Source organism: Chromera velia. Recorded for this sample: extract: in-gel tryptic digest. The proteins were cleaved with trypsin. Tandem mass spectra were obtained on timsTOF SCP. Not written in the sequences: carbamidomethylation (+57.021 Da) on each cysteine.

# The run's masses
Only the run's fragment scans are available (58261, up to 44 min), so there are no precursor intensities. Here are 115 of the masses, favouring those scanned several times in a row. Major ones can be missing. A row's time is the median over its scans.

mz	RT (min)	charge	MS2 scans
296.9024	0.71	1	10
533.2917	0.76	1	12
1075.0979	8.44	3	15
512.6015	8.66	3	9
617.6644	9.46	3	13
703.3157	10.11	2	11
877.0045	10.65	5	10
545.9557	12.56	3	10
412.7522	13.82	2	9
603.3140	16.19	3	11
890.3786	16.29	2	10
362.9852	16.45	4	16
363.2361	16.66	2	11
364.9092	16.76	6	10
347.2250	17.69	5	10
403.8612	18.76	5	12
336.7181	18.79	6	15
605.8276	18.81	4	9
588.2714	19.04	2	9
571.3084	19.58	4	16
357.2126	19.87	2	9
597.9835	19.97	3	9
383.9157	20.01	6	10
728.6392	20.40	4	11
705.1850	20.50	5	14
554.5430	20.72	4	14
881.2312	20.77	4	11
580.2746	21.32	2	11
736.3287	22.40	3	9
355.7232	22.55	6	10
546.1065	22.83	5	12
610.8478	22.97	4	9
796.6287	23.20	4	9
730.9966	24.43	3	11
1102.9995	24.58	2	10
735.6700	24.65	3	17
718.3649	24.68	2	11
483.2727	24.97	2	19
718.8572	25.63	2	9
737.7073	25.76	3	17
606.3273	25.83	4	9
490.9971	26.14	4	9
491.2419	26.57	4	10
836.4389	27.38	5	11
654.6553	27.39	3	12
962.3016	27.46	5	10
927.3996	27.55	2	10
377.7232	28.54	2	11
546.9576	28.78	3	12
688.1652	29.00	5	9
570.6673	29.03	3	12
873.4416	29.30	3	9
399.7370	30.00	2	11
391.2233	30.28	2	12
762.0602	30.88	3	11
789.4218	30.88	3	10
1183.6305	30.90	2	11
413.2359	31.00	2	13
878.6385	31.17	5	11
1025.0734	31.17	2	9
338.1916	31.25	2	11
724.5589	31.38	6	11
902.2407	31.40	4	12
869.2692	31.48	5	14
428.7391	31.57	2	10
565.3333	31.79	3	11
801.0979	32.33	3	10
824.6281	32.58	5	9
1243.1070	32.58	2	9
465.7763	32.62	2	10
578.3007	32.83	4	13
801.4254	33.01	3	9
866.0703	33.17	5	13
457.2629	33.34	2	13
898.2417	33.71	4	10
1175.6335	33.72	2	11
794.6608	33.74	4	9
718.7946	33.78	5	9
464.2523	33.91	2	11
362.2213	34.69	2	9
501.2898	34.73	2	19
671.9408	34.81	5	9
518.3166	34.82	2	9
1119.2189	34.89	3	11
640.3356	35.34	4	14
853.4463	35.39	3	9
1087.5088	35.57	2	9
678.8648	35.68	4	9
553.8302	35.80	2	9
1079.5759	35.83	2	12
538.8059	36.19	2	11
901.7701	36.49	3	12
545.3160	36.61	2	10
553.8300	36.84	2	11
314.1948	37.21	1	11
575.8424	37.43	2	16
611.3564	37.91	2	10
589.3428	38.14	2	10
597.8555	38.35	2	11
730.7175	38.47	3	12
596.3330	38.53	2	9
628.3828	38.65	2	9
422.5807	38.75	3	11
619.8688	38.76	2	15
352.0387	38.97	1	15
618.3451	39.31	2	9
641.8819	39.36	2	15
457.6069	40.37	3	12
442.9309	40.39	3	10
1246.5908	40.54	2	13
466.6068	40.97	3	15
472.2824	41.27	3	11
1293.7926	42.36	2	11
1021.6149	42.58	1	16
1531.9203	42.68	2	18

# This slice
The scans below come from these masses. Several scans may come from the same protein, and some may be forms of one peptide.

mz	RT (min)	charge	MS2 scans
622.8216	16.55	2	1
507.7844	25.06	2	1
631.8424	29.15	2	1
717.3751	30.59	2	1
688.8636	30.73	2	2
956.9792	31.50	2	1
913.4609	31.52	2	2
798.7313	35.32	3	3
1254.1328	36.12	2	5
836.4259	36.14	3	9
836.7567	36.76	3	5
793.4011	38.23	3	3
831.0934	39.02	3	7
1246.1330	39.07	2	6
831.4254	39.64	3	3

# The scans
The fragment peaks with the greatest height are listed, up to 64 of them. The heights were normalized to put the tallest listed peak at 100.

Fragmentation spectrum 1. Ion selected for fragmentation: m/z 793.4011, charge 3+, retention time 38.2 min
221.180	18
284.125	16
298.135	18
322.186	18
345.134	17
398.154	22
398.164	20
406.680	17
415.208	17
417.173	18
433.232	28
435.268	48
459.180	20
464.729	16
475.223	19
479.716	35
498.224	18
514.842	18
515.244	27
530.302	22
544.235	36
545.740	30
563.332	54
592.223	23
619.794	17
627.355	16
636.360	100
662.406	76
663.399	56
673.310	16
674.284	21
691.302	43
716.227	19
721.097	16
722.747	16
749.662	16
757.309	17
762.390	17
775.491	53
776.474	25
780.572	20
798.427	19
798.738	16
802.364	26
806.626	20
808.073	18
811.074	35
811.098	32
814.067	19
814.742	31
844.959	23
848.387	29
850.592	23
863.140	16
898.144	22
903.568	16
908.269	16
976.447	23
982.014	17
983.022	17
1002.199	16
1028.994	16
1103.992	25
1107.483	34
First choice: SQVNDFPSTMPEGNVIVQIFR (90%)
Source protein: photosystem I (psaB, D9IXI4, Chromera velia)
Annotated peaks:
ion	m/z
y11²⁺	636.36
y5	662.41
y4	563.33
y6	775.49
y3	435.27
b6	691.30
b5	544.24
b10	1107.48
b9	976.45
b6-NH3	674.28
y2	322.19
b3-NH3	298.14
y11-H2O²⁺	627.36
int(PEG)	284.13

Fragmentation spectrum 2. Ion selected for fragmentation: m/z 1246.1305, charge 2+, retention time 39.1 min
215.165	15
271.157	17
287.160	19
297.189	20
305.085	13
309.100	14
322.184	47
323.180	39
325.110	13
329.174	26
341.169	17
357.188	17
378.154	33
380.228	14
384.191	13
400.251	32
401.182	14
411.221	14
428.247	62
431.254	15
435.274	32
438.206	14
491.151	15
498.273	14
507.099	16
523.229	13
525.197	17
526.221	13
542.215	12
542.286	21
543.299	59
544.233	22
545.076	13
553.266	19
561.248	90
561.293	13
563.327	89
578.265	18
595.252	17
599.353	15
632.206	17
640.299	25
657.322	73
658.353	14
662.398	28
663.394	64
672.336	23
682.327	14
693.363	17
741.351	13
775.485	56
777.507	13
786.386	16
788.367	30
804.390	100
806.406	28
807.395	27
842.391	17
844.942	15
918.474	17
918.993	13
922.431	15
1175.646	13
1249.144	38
Against scan 1, the neutral mass is about 113.06 Da heavier. The peaks in common include that scan's y2, y3, y4, y5 and y6.
First choice: LSQVNDFPSTMPEGNVIVQIFR (90%)
Source protein: photosystem I (psaB, D9IXI4, Chromera velia)
Annotated peaks:
ion	m/z
b7	804.39
y4	563.33
b6	657.32
b4	428.25
y6	775.49
y2	322.18
y3	435.27
y5	662.40
b6-NH3	640.30
b5	542.29
y12-NH3²⁺	693.36
b7-H2O	786.39
b4-NH3	411.22

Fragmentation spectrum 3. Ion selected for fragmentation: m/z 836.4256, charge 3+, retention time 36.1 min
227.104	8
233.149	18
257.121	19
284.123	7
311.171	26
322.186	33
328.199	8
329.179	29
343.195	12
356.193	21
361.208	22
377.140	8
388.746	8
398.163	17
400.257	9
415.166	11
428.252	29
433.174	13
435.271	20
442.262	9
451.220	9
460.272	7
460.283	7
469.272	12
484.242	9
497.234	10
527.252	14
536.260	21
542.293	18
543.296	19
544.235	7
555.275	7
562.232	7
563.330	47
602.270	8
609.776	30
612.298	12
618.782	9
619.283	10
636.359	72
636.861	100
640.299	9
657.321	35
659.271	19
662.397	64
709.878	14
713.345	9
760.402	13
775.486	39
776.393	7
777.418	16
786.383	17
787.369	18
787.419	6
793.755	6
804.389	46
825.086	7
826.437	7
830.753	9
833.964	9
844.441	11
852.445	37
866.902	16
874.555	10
Compared with scan 2, the neutral mass is about 16.01 Da heavier. Shared peaks include scan 2's b5, b6, b7, y2, y3, y4, y5 and y6.
First choice: LSQVNDFPSTM[Oxidation]PEGNVIVQIFR (99%)
Source protein: photosystem I (psaB, D9IXI4, Chromera velia)
Annotated peaks:
ion	m/z
y11²⁺ isotope	636.86
y11²⁺	636.36
y5	662.40
y4	563.33
b7	804.39
y6	775.49
y15²⁺	852.45
b6	657.32
y2	322.19
b4	428.25
b3	329.18
b3-H2O	311.17
y3	435.27
int(PSTM[Oxidation]PE)	659.27
b5	542.29
b7-NH3	787.37
b7-H2O	786.38
y12²⁺	709.88
int(PSTM[Oxidation])	433.17
y13²⁺	760.40
y7	874.56
int(PEGNV)	497.23
b6-NH3	640.30
p-NH3³⁺	830.75
a4	400.26
int(PE)	227.10
a7	776.39
int(PEG)	284.12

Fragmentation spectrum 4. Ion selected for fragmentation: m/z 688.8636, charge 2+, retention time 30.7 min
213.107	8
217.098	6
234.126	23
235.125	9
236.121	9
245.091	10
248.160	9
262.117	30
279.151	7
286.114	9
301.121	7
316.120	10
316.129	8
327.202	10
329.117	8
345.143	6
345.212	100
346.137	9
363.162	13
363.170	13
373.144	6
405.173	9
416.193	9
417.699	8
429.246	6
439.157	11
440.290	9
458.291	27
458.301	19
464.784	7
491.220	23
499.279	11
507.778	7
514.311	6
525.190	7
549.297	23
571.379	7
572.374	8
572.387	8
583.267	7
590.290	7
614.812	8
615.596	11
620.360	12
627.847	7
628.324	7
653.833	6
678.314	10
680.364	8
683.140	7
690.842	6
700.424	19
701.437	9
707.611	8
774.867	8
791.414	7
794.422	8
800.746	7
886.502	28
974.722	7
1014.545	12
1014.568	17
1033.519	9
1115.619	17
First choice: NFTQWELLPTK (99%)
Source protein: photosystem I (psaB, D9IXI4, Chromera velia)
Annotated peaks:
ion	m/z
y3	345.21
b2	262.12
y7	886.50
b4	491.22
a2	234.13
y9-H2O²⁺	549.30
y6	700.42
y4	458.30
y9	1115.62
y8	1014.57
b3	363.17
y8-NH3²⁺	499.28
y3-H2O	327.20
b2-NH3	245.09
y2	248.16
b3-NH3	346.14
int(TQW)	416.19
y4-H2O	440.29
p-NH3²⁺	680.36
int(WE)	316.13
y5	571.38
y8²⁺	507.78

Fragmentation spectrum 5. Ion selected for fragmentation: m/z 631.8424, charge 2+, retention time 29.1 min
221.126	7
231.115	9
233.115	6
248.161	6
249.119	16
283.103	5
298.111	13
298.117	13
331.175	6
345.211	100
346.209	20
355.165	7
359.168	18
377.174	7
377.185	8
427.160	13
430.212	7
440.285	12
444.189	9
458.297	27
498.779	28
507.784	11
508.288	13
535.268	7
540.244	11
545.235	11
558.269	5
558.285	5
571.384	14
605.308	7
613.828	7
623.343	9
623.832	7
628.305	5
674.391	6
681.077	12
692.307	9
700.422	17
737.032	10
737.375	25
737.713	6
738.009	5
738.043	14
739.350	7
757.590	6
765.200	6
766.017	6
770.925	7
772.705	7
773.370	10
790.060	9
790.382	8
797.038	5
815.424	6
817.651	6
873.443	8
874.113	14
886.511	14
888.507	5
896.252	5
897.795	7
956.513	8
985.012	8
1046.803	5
Against scan 4, this peptide measures about 114.04 Da lighter. Recurring here: scan 4's y2, y3, y4, y5, y6, y7 and y8²⁺. Moved by the same mass: that scan's b4 to 377.19 (b3 here).
First choice: FTQWELLPTK (99%)
Source protein: photosystem I (psaB, D9IXI4, Chromera velia)
Annotated peaks:
ion	m/z
y3	345.21
y8-H2O²⁺	498.78
y4	458.30
b3-H2O	359.17
y6	700.42
b2	249.12
y5	571.38
y7	886.51
y8²⁺ isotope	508.29
y4-H2O	440.29
y8²⁺	507.78
int(TQWE)	545.24
int(QWE)	444.19
b5	692.31
b2-H2O	231.12
b3	377.19
a2	221.13
y2	248.16

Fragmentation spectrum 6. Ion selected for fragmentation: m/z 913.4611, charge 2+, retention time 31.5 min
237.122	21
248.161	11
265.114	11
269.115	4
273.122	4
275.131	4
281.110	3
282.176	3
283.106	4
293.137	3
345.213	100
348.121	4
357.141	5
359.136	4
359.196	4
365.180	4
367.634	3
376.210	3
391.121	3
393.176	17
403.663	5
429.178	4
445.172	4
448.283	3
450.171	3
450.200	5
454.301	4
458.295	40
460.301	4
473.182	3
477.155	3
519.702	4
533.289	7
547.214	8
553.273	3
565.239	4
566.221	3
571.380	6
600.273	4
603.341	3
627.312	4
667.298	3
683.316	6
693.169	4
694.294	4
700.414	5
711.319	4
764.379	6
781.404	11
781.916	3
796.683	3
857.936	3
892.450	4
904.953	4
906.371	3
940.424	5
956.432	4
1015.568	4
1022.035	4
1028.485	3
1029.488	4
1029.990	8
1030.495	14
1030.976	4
Relative to scan 4, the neutral mass is about 449.19 Da heavier. Shared peaks include that scan's y2, y3, y4, y5 and y6. Moved by the same mass: scan 4's b2 to 711.32 (b6 here), b4 to 940.42 (b8 here).
First choice: TYQGNFTQWELLPTK (99%)
Source protein: photosystem I (psaB, D9IXI4, Chromera velia)
Annotated peaks:
ion	m/z
y3	345.21
y4	458.30
a2	237.12
b3	393.18
y13²⁺	781.40
y2	248.16
b2	265.11
b5-NH3	547.21
a6	683.32
y5	571.38
b8	940.42
b4	450.20
y6	700.41
b6-NH3	694.29
b6	711.32
p-NH3²⁺	904.95
a3	365.18

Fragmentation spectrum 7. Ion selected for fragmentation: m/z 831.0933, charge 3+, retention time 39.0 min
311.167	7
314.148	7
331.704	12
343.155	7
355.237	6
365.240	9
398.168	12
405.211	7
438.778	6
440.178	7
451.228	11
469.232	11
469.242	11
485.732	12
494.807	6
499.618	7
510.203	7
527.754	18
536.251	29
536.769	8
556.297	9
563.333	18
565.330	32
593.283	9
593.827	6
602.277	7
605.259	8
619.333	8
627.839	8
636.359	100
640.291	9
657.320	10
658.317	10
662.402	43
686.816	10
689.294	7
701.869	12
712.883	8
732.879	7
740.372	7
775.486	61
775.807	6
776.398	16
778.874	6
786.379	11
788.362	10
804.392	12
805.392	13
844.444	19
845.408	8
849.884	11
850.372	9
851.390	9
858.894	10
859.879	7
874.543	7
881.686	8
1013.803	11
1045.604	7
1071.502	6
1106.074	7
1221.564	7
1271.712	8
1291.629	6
The same neutral mass as scan 2, in a different charge state and at about the same time. Recurring here: scan 2's b6, b7, y4, y5 and y6.
First choice: LSQVNDFPSTMPEGNVIVQIFR (90%)
Source protein: photosystem I (psaB, D9IXI4, Chromera velia)
Annotated peaks:
ion	m/z
y11²⁺	636.36
y6	775.49
y5	662.40
y15²⁺	844.44
y4	563.33
a7	776.40
y12²⁺	701.87
int(PEGN)	398.17
b7	804.39
y5²⁺	331.70
b7-H2O	786.38
b6	657.32
b6-NH3	640.29
y11	1271.71
y11-NH3²⁺	627.84
b3-H2O	311.17
y9	1045.60
y7	874.54
y8²⁺	494.81
b10-H2O	1071.50

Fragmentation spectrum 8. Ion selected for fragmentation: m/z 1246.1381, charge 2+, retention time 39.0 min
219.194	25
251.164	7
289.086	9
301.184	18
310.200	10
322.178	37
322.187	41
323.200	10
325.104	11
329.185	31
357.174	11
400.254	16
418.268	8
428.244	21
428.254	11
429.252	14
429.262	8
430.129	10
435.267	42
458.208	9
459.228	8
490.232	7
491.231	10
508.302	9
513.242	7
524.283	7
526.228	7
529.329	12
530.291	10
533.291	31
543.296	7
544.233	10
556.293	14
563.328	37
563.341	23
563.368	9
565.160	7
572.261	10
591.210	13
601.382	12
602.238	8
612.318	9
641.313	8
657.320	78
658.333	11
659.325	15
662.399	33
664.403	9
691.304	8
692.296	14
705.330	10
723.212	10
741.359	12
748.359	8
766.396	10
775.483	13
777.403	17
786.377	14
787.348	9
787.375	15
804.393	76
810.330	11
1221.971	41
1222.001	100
The same neutral mass as scan 7, in a different charge state and at about the same time. Recurring here: scan 7's b6, b7, y4, y5 and y6.
First choice: LSQVNDFPSTMPEGNVIVQIFR (90%)
Source protein: photosystem I (psaB, D9IXI4, Chromera velia)
Annotated peaks:
ion	m/z
b6	657.32
b7	804.39
y3	435.27
y2	322.19
y4	563.33
y5	662.40
b3	329.19
a3	301.18
a4	400.25
b7-NH3	787.38
b7-H2O	786.38
y6	775.48
b4	428.25
b5-H2O	524.28

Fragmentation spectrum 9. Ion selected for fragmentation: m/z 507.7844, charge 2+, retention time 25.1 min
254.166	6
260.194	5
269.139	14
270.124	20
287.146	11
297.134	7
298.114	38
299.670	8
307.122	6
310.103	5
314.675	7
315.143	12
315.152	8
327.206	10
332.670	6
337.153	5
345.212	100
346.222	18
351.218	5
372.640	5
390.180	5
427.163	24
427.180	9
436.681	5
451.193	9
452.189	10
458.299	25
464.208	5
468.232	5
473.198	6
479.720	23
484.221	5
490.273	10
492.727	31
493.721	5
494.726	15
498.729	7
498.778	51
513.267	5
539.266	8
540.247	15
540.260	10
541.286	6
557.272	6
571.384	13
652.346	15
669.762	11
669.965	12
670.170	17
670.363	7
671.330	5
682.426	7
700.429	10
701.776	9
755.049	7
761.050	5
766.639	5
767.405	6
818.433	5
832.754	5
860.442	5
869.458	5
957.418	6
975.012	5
Relative to scan 5, this peptide measures about 248.12 Da lighter. The peaks in common include that scan's y3, y4, y5 and y6.
First choice: QWELLPTK (99%)
Source protein: photosystem I (psaB, D9IXI4, Chromera velia)
Annotated peaks:
ion	m/z
y3	345.21
p-H2O²⁺	498.78
b2-NH3	298.11
y4	458.30
b3-NH3	427.16
b4-NH3	540.25
b5-H2O	652.35
y5	571.38
b2	315.14
a2	287.15
y6	700.43
y3-H2O	327.21
b4-H2O	539.27
y6-H2O	682.43
b5	670.36
b2-H2O	297.13
b6	767.41
b4	557.27

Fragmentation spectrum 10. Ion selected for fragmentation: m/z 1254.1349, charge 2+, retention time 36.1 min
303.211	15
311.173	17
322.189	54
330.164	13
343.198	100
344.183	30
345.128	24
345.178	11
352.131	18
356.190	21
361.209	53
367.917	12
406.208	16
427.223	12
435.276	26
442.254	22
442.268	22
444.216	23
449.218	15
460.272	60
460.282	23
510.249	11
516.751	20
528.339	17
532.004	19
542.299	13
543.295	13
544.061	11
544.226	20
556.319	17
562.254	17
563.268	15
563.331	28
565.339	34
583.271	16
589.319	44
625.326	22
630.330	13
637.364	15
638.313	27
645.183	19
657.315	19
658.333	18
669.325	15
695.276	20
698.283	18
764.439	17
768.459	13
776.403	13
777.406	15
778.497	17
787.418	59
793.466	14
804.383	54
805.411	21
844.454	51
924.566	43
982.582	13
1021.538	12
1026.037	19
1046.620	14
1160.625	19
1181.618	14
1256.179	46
The same neutral mass as scan 3, in a different charge state and at about the same time. The peaks in common include scan 3's b5, b6, b7, y2, y3 and y4.
First choice: LSQVNDFPSTM[Oxidation]PEGNVIVQIFR (90%)
Source protein: photosystem I (psaB, D9IXI4, Chromera velia)
Annotated peaks:
ion	m/z
b7	804.38
y2	322.19
y4	563.33
y3	435.28
b6	657.32
b3-H2O	311.17
b5	542.30

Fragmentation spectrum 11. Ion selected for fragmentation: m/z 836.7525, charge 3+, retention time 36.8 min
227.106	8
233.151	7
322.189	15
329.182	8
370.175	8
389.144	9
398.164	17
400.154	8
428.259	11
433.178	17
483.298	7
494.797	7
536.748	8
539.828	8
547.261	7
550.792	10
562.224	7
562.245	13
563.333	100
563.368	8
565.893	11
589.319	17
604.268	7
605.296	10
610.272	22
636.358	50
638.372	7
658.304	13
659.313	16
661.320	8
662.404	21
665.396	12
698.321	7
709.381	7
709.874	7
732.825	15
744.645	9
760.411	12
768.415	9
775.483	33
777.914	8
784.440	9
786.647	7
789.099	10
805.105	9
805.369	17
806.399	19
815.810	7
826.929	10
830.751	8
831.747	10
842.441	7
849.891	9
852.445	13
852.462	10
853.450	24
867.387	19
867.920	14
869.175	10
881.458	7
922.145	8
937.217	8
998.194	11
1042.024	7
Compared with scan 10, the neutral mass is about 0.98 Da heavier. The peaks in common include that scan's y2 and y4. Shifted by that mass: that scan's b6 to 658.30, b7 to 805.37.
First choice: LSQVN[Deamidated]DFPSTM[Oxidation]PEGNVIVQIFR (90%); or LSQ[Deamidated]VNDFPSTM[Oxidation]PEGNVIVQIFR (5%)
Source protein: photosystem I (psaB, D9IXI4, Chromera velia)
Annotated peaks for the first candidate:
ion	m/z
y4	563.33
y11²⁺	636.36
y6	775.48
y5	662.40
int(PSTM[Oxidation])	433.18
b7	805.37
y2	322.19
b6	658.30
y15²⁺	852.45
y13²⁺	760.41
b4	428.26
p-H2O³⁺	830.75
b3	329.18
y12²⁺	709.87
y8²⁺	494.80

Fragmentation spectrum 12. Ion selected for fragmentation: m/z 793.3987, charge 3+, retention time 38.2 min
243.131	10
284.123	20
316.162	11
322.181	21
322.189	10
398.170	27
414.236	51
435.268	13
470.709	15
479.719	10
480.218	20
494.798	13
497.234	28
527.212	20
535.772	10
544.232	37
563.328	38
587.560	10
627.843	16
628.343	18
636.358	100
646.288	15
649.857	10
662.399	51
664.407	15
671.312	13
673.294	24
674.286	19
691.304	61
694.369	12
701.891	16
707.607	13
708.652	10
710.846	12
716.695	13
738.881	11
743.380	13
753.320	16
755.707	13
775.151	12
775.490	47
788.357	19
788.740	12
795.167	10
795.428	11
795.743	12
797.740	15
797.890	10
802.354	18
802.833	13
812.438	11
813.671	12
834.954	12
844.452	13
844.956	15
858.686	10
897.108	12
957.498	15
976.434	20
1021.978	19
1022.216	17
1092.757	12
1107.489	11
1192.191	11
The same precursor as scan 1 and at about the same time. Shared peaks include scan 1's b9, b10, y2, y3, y4, y5, y6 and y11²⁺.
First choice: SQVNDFPSTMPEGNVIVQIFR (99%)
Source protein: photosystem I (psaB, D9IXI4, Chromera velia)
Annotated peaks:
ion	m/z
y11²⁺	636.36
b6	691.30
y5	662.40
y6	775.49
y4	563.33
b5	544.23
int(PEGNV)	497.23
int(PEGN)	398.17
b6-H2O	673.29
b9	976.43
b5-NH3	527.21
int(PEG)	284.12
b7	788.36
b6-NH3	674.29
y11-NH3²⁺ isotope	628.34
y12²⁺	701.89
y11-NH3²⁺	627.84
y15²⁺ isotope	844.96
y3	435.27
y8²⁺	494.80
y15²⁺	844.45
b10	1107.49
y2	322.19

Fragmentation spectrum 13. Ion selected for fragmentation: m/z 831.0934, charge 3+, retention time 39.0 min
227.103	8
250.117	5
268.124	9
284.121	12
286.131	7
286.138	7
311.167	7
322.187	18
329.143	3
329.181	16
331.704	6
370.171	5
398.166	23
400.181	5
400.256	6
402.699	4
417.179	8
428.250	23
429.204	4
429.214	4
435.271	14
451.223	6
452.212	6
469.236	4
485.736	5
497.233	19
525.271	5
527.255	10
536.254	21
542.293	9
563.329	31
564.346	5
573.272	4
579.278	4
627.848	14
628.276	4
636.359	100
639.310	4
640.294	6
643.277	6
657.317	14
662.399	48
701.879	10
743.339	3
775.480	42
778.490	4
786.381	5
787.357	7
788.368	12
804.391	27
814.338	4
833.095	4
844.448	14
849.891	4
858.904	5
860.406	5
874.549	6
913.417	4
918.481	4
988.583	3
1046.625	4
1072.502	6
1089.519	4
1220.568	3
The same precursor as scan 7 and at about the same time. The peaks in common include that scan's y4, y5, y5²⁺, y6, y7, y11²⁺, y12²⁺ and y15²⁺.
First choice: LSQVNDFPSTMPEGNVIVQIFR (99%)
Source protein: photosystem I (psaB, D9IXI4, Chromera velia)
Annotated peaks:
ion	m/z
y11²⁺	636.36
y5	662.40
y6	775.48
y4	563.33
b7	804.39
int(PEGN)	398.17
b4	428.25
int(PEGNV)	497.23
y2	322.19
b3	329.18
y15²⁺	844.45
y11-NH3²⁺	627.85
b6	657.32
y3	435.27
y12²⁺	701.88
b5	542.29
int(PE)	227.10
int(PSTM)	417.18
b3-H2O	311.17
b7-NH3	787.36
int(PST)	286.14
b6-NH3	640.29
a4	400.26
y5²⁺	331.70
int(PSTMPE)	643.28
b10-NH3	1072.50
y7	874.55
b5-NH3	525.27
b7-H2O	786.38
int(EGNV)	400.18
b10	1089.52
b6-H2O	639.31
y8	988.58
b11	1220.57
int(VND)	329.14

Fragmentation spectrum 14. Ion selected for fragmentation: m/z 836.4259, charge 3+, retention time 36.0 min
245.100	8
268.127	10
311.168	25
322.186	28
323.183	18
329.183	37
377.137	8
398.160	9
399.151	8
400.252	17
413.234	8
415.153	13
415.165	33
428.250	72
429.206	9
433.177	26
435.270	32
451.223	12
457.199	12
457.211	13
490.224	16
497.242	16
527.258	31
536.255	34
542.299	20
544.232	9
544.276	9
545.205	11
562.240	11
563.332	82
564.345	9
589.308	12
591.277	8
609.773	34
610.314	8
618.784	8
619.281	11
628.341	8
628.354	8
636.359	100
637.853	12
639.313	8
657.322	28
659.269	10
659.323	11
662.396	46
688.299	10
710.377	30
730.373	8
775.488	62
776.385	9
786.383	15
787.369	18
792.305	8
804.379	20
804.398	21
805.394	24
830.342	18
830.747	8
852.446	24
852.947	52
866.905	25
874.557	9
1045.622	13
Same neutral mass as scan 10, at another charge and at about the same time. Recurring here: that scan's b5, b6, b7, y2, y3 and y4.
First choice: LSQVNDFPSTM[Oxidation]PEGNVIVQIFR (99%)
Source protein: photosystem I (psaB, D9IXI4, Chromera velia)
Annotated peaks:
ion	m/z
y11²⁺	636.36
y4	563.33
b4	428.25
y6	775.49
y5	662.40
b3	329.18
y3	435.27
y2	322.19
b6	657.32
int(PSTM[Oxidation])	433.18
b3-H2O	311.17
y15²⁺	852.45
b7	804.40
b5	542.30
b7-NH3	787.37
b7-H2O	786.38
y9	1045.62
int(PSTM[Oxidation]PE)	659.27
y7	874.56
p-NH3³⁺	830.75
b6-H2O	639.31

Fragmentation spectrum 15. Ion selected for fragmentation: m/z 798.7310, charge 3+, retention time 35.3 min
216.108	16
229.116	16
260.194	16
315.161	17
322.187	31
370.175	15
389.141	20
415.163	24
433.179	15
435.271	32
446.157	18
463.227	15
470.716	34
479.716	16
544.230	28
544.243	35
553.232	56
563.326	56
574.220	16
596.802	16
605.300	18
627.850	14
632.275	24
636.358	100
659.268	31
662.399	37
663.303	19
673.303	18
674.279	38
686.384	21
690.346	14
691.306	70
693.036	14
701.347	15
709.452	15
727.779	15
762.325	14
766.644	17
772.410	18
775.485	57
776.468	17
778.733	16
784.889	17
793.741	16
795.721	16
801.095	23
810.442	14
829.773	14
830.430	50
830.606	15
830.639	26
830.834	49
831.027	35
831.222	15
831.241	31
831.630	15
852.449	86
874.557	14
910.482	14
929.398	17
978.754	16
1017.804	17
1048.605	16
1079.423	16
Relative to scan 1, this peptide measures about 15.99 Da heavier. Recurring here: that scan's b5, b6, y2, y3, y4, y5, y6 and y11²⁺.
First choice: SQVNDFPSTM[Oxidation]PEGNVIVQIFR (98%)
Source protein: photosystem I (psaB, D9IXI4, Chromera velia)
Annotated peaks:
ion	m/z
y11²⁺	636.36
y15²⁺	852.45
b6	691.31
y6	775.49
y4	563.33
b6-NH3	674.28
y5	662.40
y3	435.27
int(PSTM[Oxidation]PE)	659.27
y2	322.19
b5	544.23
b6-H2O	673.30
b3	315.16
y11-NH3²⁺	627.85
y7	874.56

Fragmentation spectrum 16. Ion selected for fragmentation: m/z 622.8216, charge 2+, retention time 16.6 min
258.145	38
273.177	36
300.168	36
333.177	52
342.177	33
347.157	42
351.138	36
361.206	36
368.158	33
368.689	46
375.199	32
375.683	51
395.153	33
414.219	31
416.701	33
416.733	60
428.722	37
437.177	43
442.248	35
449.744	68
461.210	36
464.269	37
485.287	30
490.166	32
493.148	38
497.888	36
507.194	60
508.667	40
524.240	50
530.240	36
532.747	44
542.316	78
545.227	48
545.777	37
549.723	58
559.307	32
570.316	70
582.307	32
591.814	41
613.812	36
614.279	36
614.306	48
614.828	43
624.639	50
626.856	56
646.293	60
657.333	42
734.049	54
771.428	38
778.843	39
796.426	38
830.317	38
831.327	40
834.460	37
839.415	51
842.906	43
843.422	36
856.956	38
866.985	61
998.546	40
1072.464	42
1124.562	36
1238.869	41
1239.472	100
First choice: no confident match

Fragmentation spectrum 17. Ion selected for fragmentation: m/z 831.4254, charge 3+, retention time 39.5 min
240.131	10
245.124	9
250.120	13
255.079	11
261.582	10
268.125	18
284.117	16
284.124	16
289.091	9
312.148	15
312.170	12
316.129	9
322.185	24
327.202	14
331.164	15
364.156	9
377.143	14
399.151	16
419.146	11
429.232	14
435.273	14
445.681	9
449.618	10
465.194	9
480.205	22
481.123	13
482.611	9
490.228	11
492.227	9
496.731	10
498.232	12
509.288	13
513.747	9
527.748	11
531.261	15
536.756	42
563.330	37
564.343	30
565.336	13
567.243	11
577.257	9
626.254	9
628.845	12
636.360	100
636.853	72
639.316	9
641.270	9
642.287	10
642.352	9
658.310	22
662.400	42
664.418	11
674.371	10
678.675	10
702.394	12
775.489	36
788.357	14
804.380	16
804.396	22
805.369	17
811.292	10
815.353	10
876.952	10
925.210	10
Against scan 8, the neutral mass is about 0.99 Da heavier. Shared peaks include scan 8's y2, y3, y4, y5 and y6. Moved by the same mass: that scan's b6 to 658.31, b7 to 805.37.
First choice: LSQ[Deamidated]VNDFPSTMPEGNVIVQIFR (60%); or LSQVNDFPSTMPEGNVIVQIFR at M+1 (20%); or LSQVN[Deamidated]DFPSTMPEGNVIVQIFR (10%)
Source protein: photosystem I (psaB, D9IXI4, Chromera velia)
Annotated peaks for the first candidate:
ion	m/z
y11²⁺	636.36
y5	662.40
y4	563.33
y6	775.49
y2	322.19
b6	658.31
b7	805.37
int(PEG)	284.12
y3	435.27
int(NVI)	327.20
int(NDF)	377.14
b7-NH3	788.36
b4	429.23
b6-NH3	641.27

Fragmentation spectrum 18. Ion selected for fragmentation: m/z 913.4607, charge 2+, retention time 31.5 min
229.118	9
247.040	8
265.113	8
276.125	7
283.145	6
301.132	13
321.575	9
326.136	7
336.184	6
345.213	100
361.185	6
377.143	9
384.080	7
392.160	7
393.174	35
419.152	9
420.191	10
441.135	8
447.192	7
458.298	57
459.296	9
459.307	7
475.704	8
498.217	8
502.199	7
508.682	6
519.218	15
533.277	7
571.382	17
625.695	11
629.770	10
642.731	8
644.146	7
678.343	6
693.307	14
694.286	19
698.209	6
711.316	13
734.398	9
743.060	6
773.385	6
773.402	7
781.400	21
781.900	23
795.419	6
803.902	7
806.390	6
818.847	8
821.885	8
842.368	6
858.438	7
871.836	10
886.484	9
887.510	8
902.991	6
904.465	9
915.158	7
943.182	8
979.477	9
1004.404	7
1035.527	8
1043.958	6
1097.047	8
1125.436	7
Same precursor as scan 6 and at about the same time. Shared peaks include scan 6's b2, b3, b6, y3, y4, y5 and y13²⁺.
First choice: TYQGNFTQWELLPTK (70%)
Source protein: photosystem I (psaB, D9IXI4, Chromera velia), if the peptide is right
Annotated peaks:
ion	m/z
y3	345.21
y4	458.30
b3	393.17
y13²⁺ isotope	781.90
y13²⁺	781.40
b6-NH3	694.29
y5	571.38
b6-H2O	693.31
b6	711.32
int(GNFT)	420.19
p-H2O²⁺	904.47
b2	265.11

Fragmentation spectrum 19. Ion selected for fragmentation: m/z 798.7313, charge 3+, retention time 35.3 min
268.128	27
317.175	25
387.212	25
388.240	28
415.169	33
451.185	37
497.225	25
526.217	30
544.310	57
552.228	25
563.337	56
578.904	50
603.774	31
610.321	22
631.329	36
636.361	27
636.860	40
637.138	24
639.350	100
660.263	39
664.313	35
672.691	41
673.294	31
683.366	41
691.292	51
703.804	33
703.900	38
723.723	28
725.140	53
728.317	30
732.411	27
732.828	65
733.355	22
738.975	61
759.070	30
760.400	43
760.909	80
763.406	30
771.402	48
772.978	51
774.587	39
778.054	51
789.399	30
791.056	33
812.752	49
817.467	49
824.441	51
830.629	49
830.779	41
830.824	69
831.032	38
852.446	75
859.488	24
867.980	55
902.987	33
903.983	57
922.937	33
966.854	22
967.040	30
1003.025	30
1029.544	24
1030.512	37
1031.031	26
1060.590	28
First choice: SQVNDFPSTM[Oxidation]PEGNVIVQIFR (30%)
Source protein: photosystem I (psaB, D9IXI4, Chromera velia), if the peptide is right
Annotated peaks:
ion	m/z
y15²⁺	852.45
y4	563.34
b6	691.29
y13²⁺	760.40
y11²⁺ isotope	636.86
b6-H2O	673.29
b5-H2O	526.22
y6²⁺	388.24
y11²⁺	636.36

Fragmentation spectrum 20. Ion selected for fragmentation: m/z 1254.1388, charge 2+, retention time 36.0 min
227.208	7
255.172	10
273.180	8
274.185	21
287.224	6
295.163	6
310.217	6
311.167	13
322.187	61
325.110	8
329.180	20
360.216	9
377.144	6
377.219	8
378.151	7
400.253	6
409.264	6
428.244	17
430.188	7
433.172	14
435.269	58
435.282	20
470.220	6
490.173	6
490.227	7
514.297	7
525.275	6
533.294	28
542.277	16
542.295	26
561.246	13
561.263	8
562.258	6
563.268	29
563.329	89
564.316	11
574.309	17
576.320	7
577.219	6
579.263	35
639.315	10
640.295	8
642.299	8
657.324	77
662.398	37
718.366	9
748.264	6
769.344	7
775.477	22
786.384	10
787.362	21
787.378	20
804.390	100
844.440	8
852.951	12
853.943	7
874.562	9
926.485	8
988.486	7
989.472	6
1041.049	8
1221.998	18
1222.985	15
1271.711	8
Same neutral mass as scan 14, at another charge and at about the same time. The peaks in common include that scan's b6, b7, y2, y3, y4, y5, y6 and y7.
First choice: LSQVNDFPSTM[Oxidation]PEGNVIVQIFR (99%)
Source protein: photosystem I (psaB, D9IXI4, Chromera velia)
Annotated peaks:
ion	m/z
b7	804.39
y4	563.33
b6	657.32
y2	322.19
y3	435.27
y5	662.40
b5	542.30
y6	775.48
b7-NH3	787.36
b3	329.18
b4	428.24
int(PSTM[Oxidation])	433.17
b3-H2O	311.17
b7-H2O	786.38
b6-H2O	639.32
y7	874.56
y11	1271.71
b6-NH3	640.30
b9	988.49
a5	514.30
a4	400.25
int(NDF)	377.14
b5-NH3	525.28

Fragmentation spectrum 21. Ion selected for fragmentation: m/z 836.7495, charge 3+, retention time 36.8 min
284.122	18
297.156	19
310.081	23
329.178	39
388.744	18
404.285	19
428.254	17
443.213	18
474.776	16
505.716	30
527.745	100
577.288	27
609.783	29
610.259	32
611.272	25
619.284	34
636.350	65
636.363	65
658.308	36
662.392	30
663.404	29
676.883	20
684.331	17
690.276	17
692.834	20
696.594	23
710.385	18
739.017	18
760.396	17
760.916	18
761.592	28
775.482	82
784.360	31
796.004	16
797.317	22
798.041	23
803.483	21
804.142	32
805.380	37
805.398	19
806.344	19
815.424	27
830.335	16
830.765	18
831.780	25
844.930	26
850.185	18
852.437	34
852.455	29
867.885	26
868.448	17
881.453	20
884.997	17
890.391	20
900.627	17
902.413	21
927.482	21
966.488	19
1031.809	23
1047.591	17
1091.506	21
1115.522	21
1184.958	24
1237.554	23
The same precursor as scan 11 and at about the same time. The peaks in common include scan 11's b4, b6, b7, y5, y6, y11²⁺, y13²⁺ and y15²⁺.
First choice: LSQVN[Deamidated]DFPSTM[Oxidation]PEGNVIVQIFR (55%); or LSQ[Deamidated]VNDFPSTM[Oxidation]PEGNVIVQIFR (5%)
Source protein: photosystem I (psaB, D9IXI4, Chromera velia), if the peptide is right
Annotated peaks for the first candidate:
ion	m/z
y6	775.48
y11²⁺	636.36
b3	329.18
b7	805.38
b6	658.31
y15²⁺	852.44
y5	662.39
p-CH4SO³⁺	815.42
b11	1237.55
b8	902.41
int(PEG)	284.12
p-H2O³⁺	830.77
b4	428.25
y13²⁺	760.40

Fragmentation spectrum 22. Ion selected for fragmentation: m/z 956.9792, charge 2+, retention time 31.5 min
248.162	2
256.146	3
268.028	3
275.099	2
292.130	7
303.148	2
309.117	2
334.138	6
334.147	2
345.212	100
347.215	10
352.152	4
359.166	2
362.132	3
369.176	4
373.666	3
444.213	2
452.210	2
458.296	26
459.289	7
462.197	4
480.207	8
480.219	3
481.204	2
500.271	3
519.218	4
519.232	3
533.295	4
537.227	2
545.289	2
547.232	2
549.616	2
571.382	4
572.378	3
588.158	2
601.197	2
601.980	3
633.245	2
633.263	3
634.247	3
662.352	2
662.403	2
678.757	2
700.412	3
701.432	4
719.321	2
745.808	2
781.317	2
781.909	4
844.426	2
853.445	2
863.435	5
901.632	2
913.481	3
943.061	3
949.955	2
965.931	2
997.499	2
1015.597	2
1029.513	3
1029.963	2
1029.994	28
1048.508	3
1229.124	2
Against scan 6, this peptide measures about 87.04 Da heavier. Shared peaks include scan 6's y2, y3, y4, y5 and y6. Moved by the same mass: that scan's b2 to 352.15 (b3 here), b3 to 480.21 (b4 here), b4 to 537.23 (b5 here).
First choice: STYQGNFTQWELLPTK (99%)
Source protein: photosystem I (psaB, D9IXI4, Chromera velia)
Annotated peaks:
ion	m/z
y3	345.21
y4	458.30
b4	480.21
int(YQ)	292.13
b3-H2O	334.14
b4-H2O	462.20
b3	352.15
b5-H2O	519.22
y5	571.38
b6-NH3	634.25
b6-H2O	633.26
y6	700.41
a4	452.21
b5	537.23
b7-NH3	781.32
y2	248.16

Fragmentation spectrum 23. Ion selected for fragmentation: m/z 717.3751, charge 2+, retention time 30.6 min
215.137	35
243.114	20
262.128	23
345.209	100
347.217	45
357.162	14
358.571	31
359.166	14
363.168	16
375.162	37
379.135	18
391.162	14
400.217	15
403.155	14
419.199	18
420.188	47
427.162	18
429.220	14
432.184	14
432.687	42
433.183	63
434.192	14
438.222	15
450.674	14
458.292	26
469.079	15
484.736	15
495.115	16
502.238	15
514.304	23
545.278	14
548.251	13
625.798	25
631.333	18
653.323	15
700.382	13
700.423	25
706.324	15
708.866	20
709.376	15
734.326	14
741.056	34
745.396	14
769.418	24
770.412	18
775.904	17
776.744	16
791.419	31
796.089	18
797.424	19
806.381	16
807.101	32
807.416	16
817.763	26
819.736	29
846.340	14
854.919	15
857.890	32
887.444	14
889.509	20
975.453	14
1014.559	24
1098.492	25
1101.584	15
First choice: GNFTQWELLPTK (40%)
Source protein: photosystem I (psaB, D9IXI4, Chromera velia), if the peptide is right
Annotated peaks:
ion	m/z
y3	345.21
b4	420.19
y4	458.29
y6	700.42
y8	1014.56
p-NH3²⁺	708.87
int(NFT)	363.17
b7-NH3	846.34
b6	734.33
b4-NH3	403.16
b5	548.25

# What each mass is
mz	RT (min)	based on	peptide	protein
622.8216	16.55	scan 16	unlabelled	-
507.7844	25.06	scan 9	QWELLPTK	psaB
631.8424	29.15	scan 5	FTQWELLPTK	psaB
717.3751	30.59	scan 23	GNFTQWELLPTK (only a guess)	psaB, if the peptide is right
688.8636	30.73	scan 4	NFTQWELLPTK	psaB
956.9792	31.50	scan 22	STYQGNFTQWELLPTK	psaB
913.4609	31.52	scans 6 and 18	TYQGNFTQWELLPTK	psaB
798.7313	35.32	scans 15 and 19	SQVNDFPSTM[Oxidation]PEGNVIVQIFR	psaB
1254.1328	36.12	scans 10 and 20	LSQVNDFPSTM[Oxidation]PEGNVIVQIFR	psaB
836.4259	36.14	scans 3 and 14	LSQVNDFPSTM[Oxidation]PEGNVIVQIFR	psaB
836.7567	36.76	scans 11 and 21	LSQVN[Deamidated]DFPSTM[Oxidation]PEGNVIVQIFR (site uncertain)	psaB
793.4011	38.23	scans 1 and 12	SQVNDFPSTMPEGNVIVQIFR	psaB
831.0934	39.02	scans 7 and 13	LSQVNDFPSTMPEGNVIVQIFR	psaB
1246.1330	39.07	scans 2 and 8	LSQVNDFPSTMPEGNVIVQIFR	psaB
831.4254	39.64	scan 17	LSQ[Deamidated]VNDFPSTMPEGNVIVQIFR (modification uncertain)	psaB

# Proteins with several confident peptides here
- Scans 1, 2, 3, 4, 5, 6, 7, 8, 9, 10, 11, 12, 13, 14, 15, 17, 20 and 22: 7 peptides of photosystem I (psaB, D9IXI4, Chromera velia). These scans cover residues 339-360 and 380-395 of its 1139 residues. Scans 18, 19, 21 and 23 may belong here too.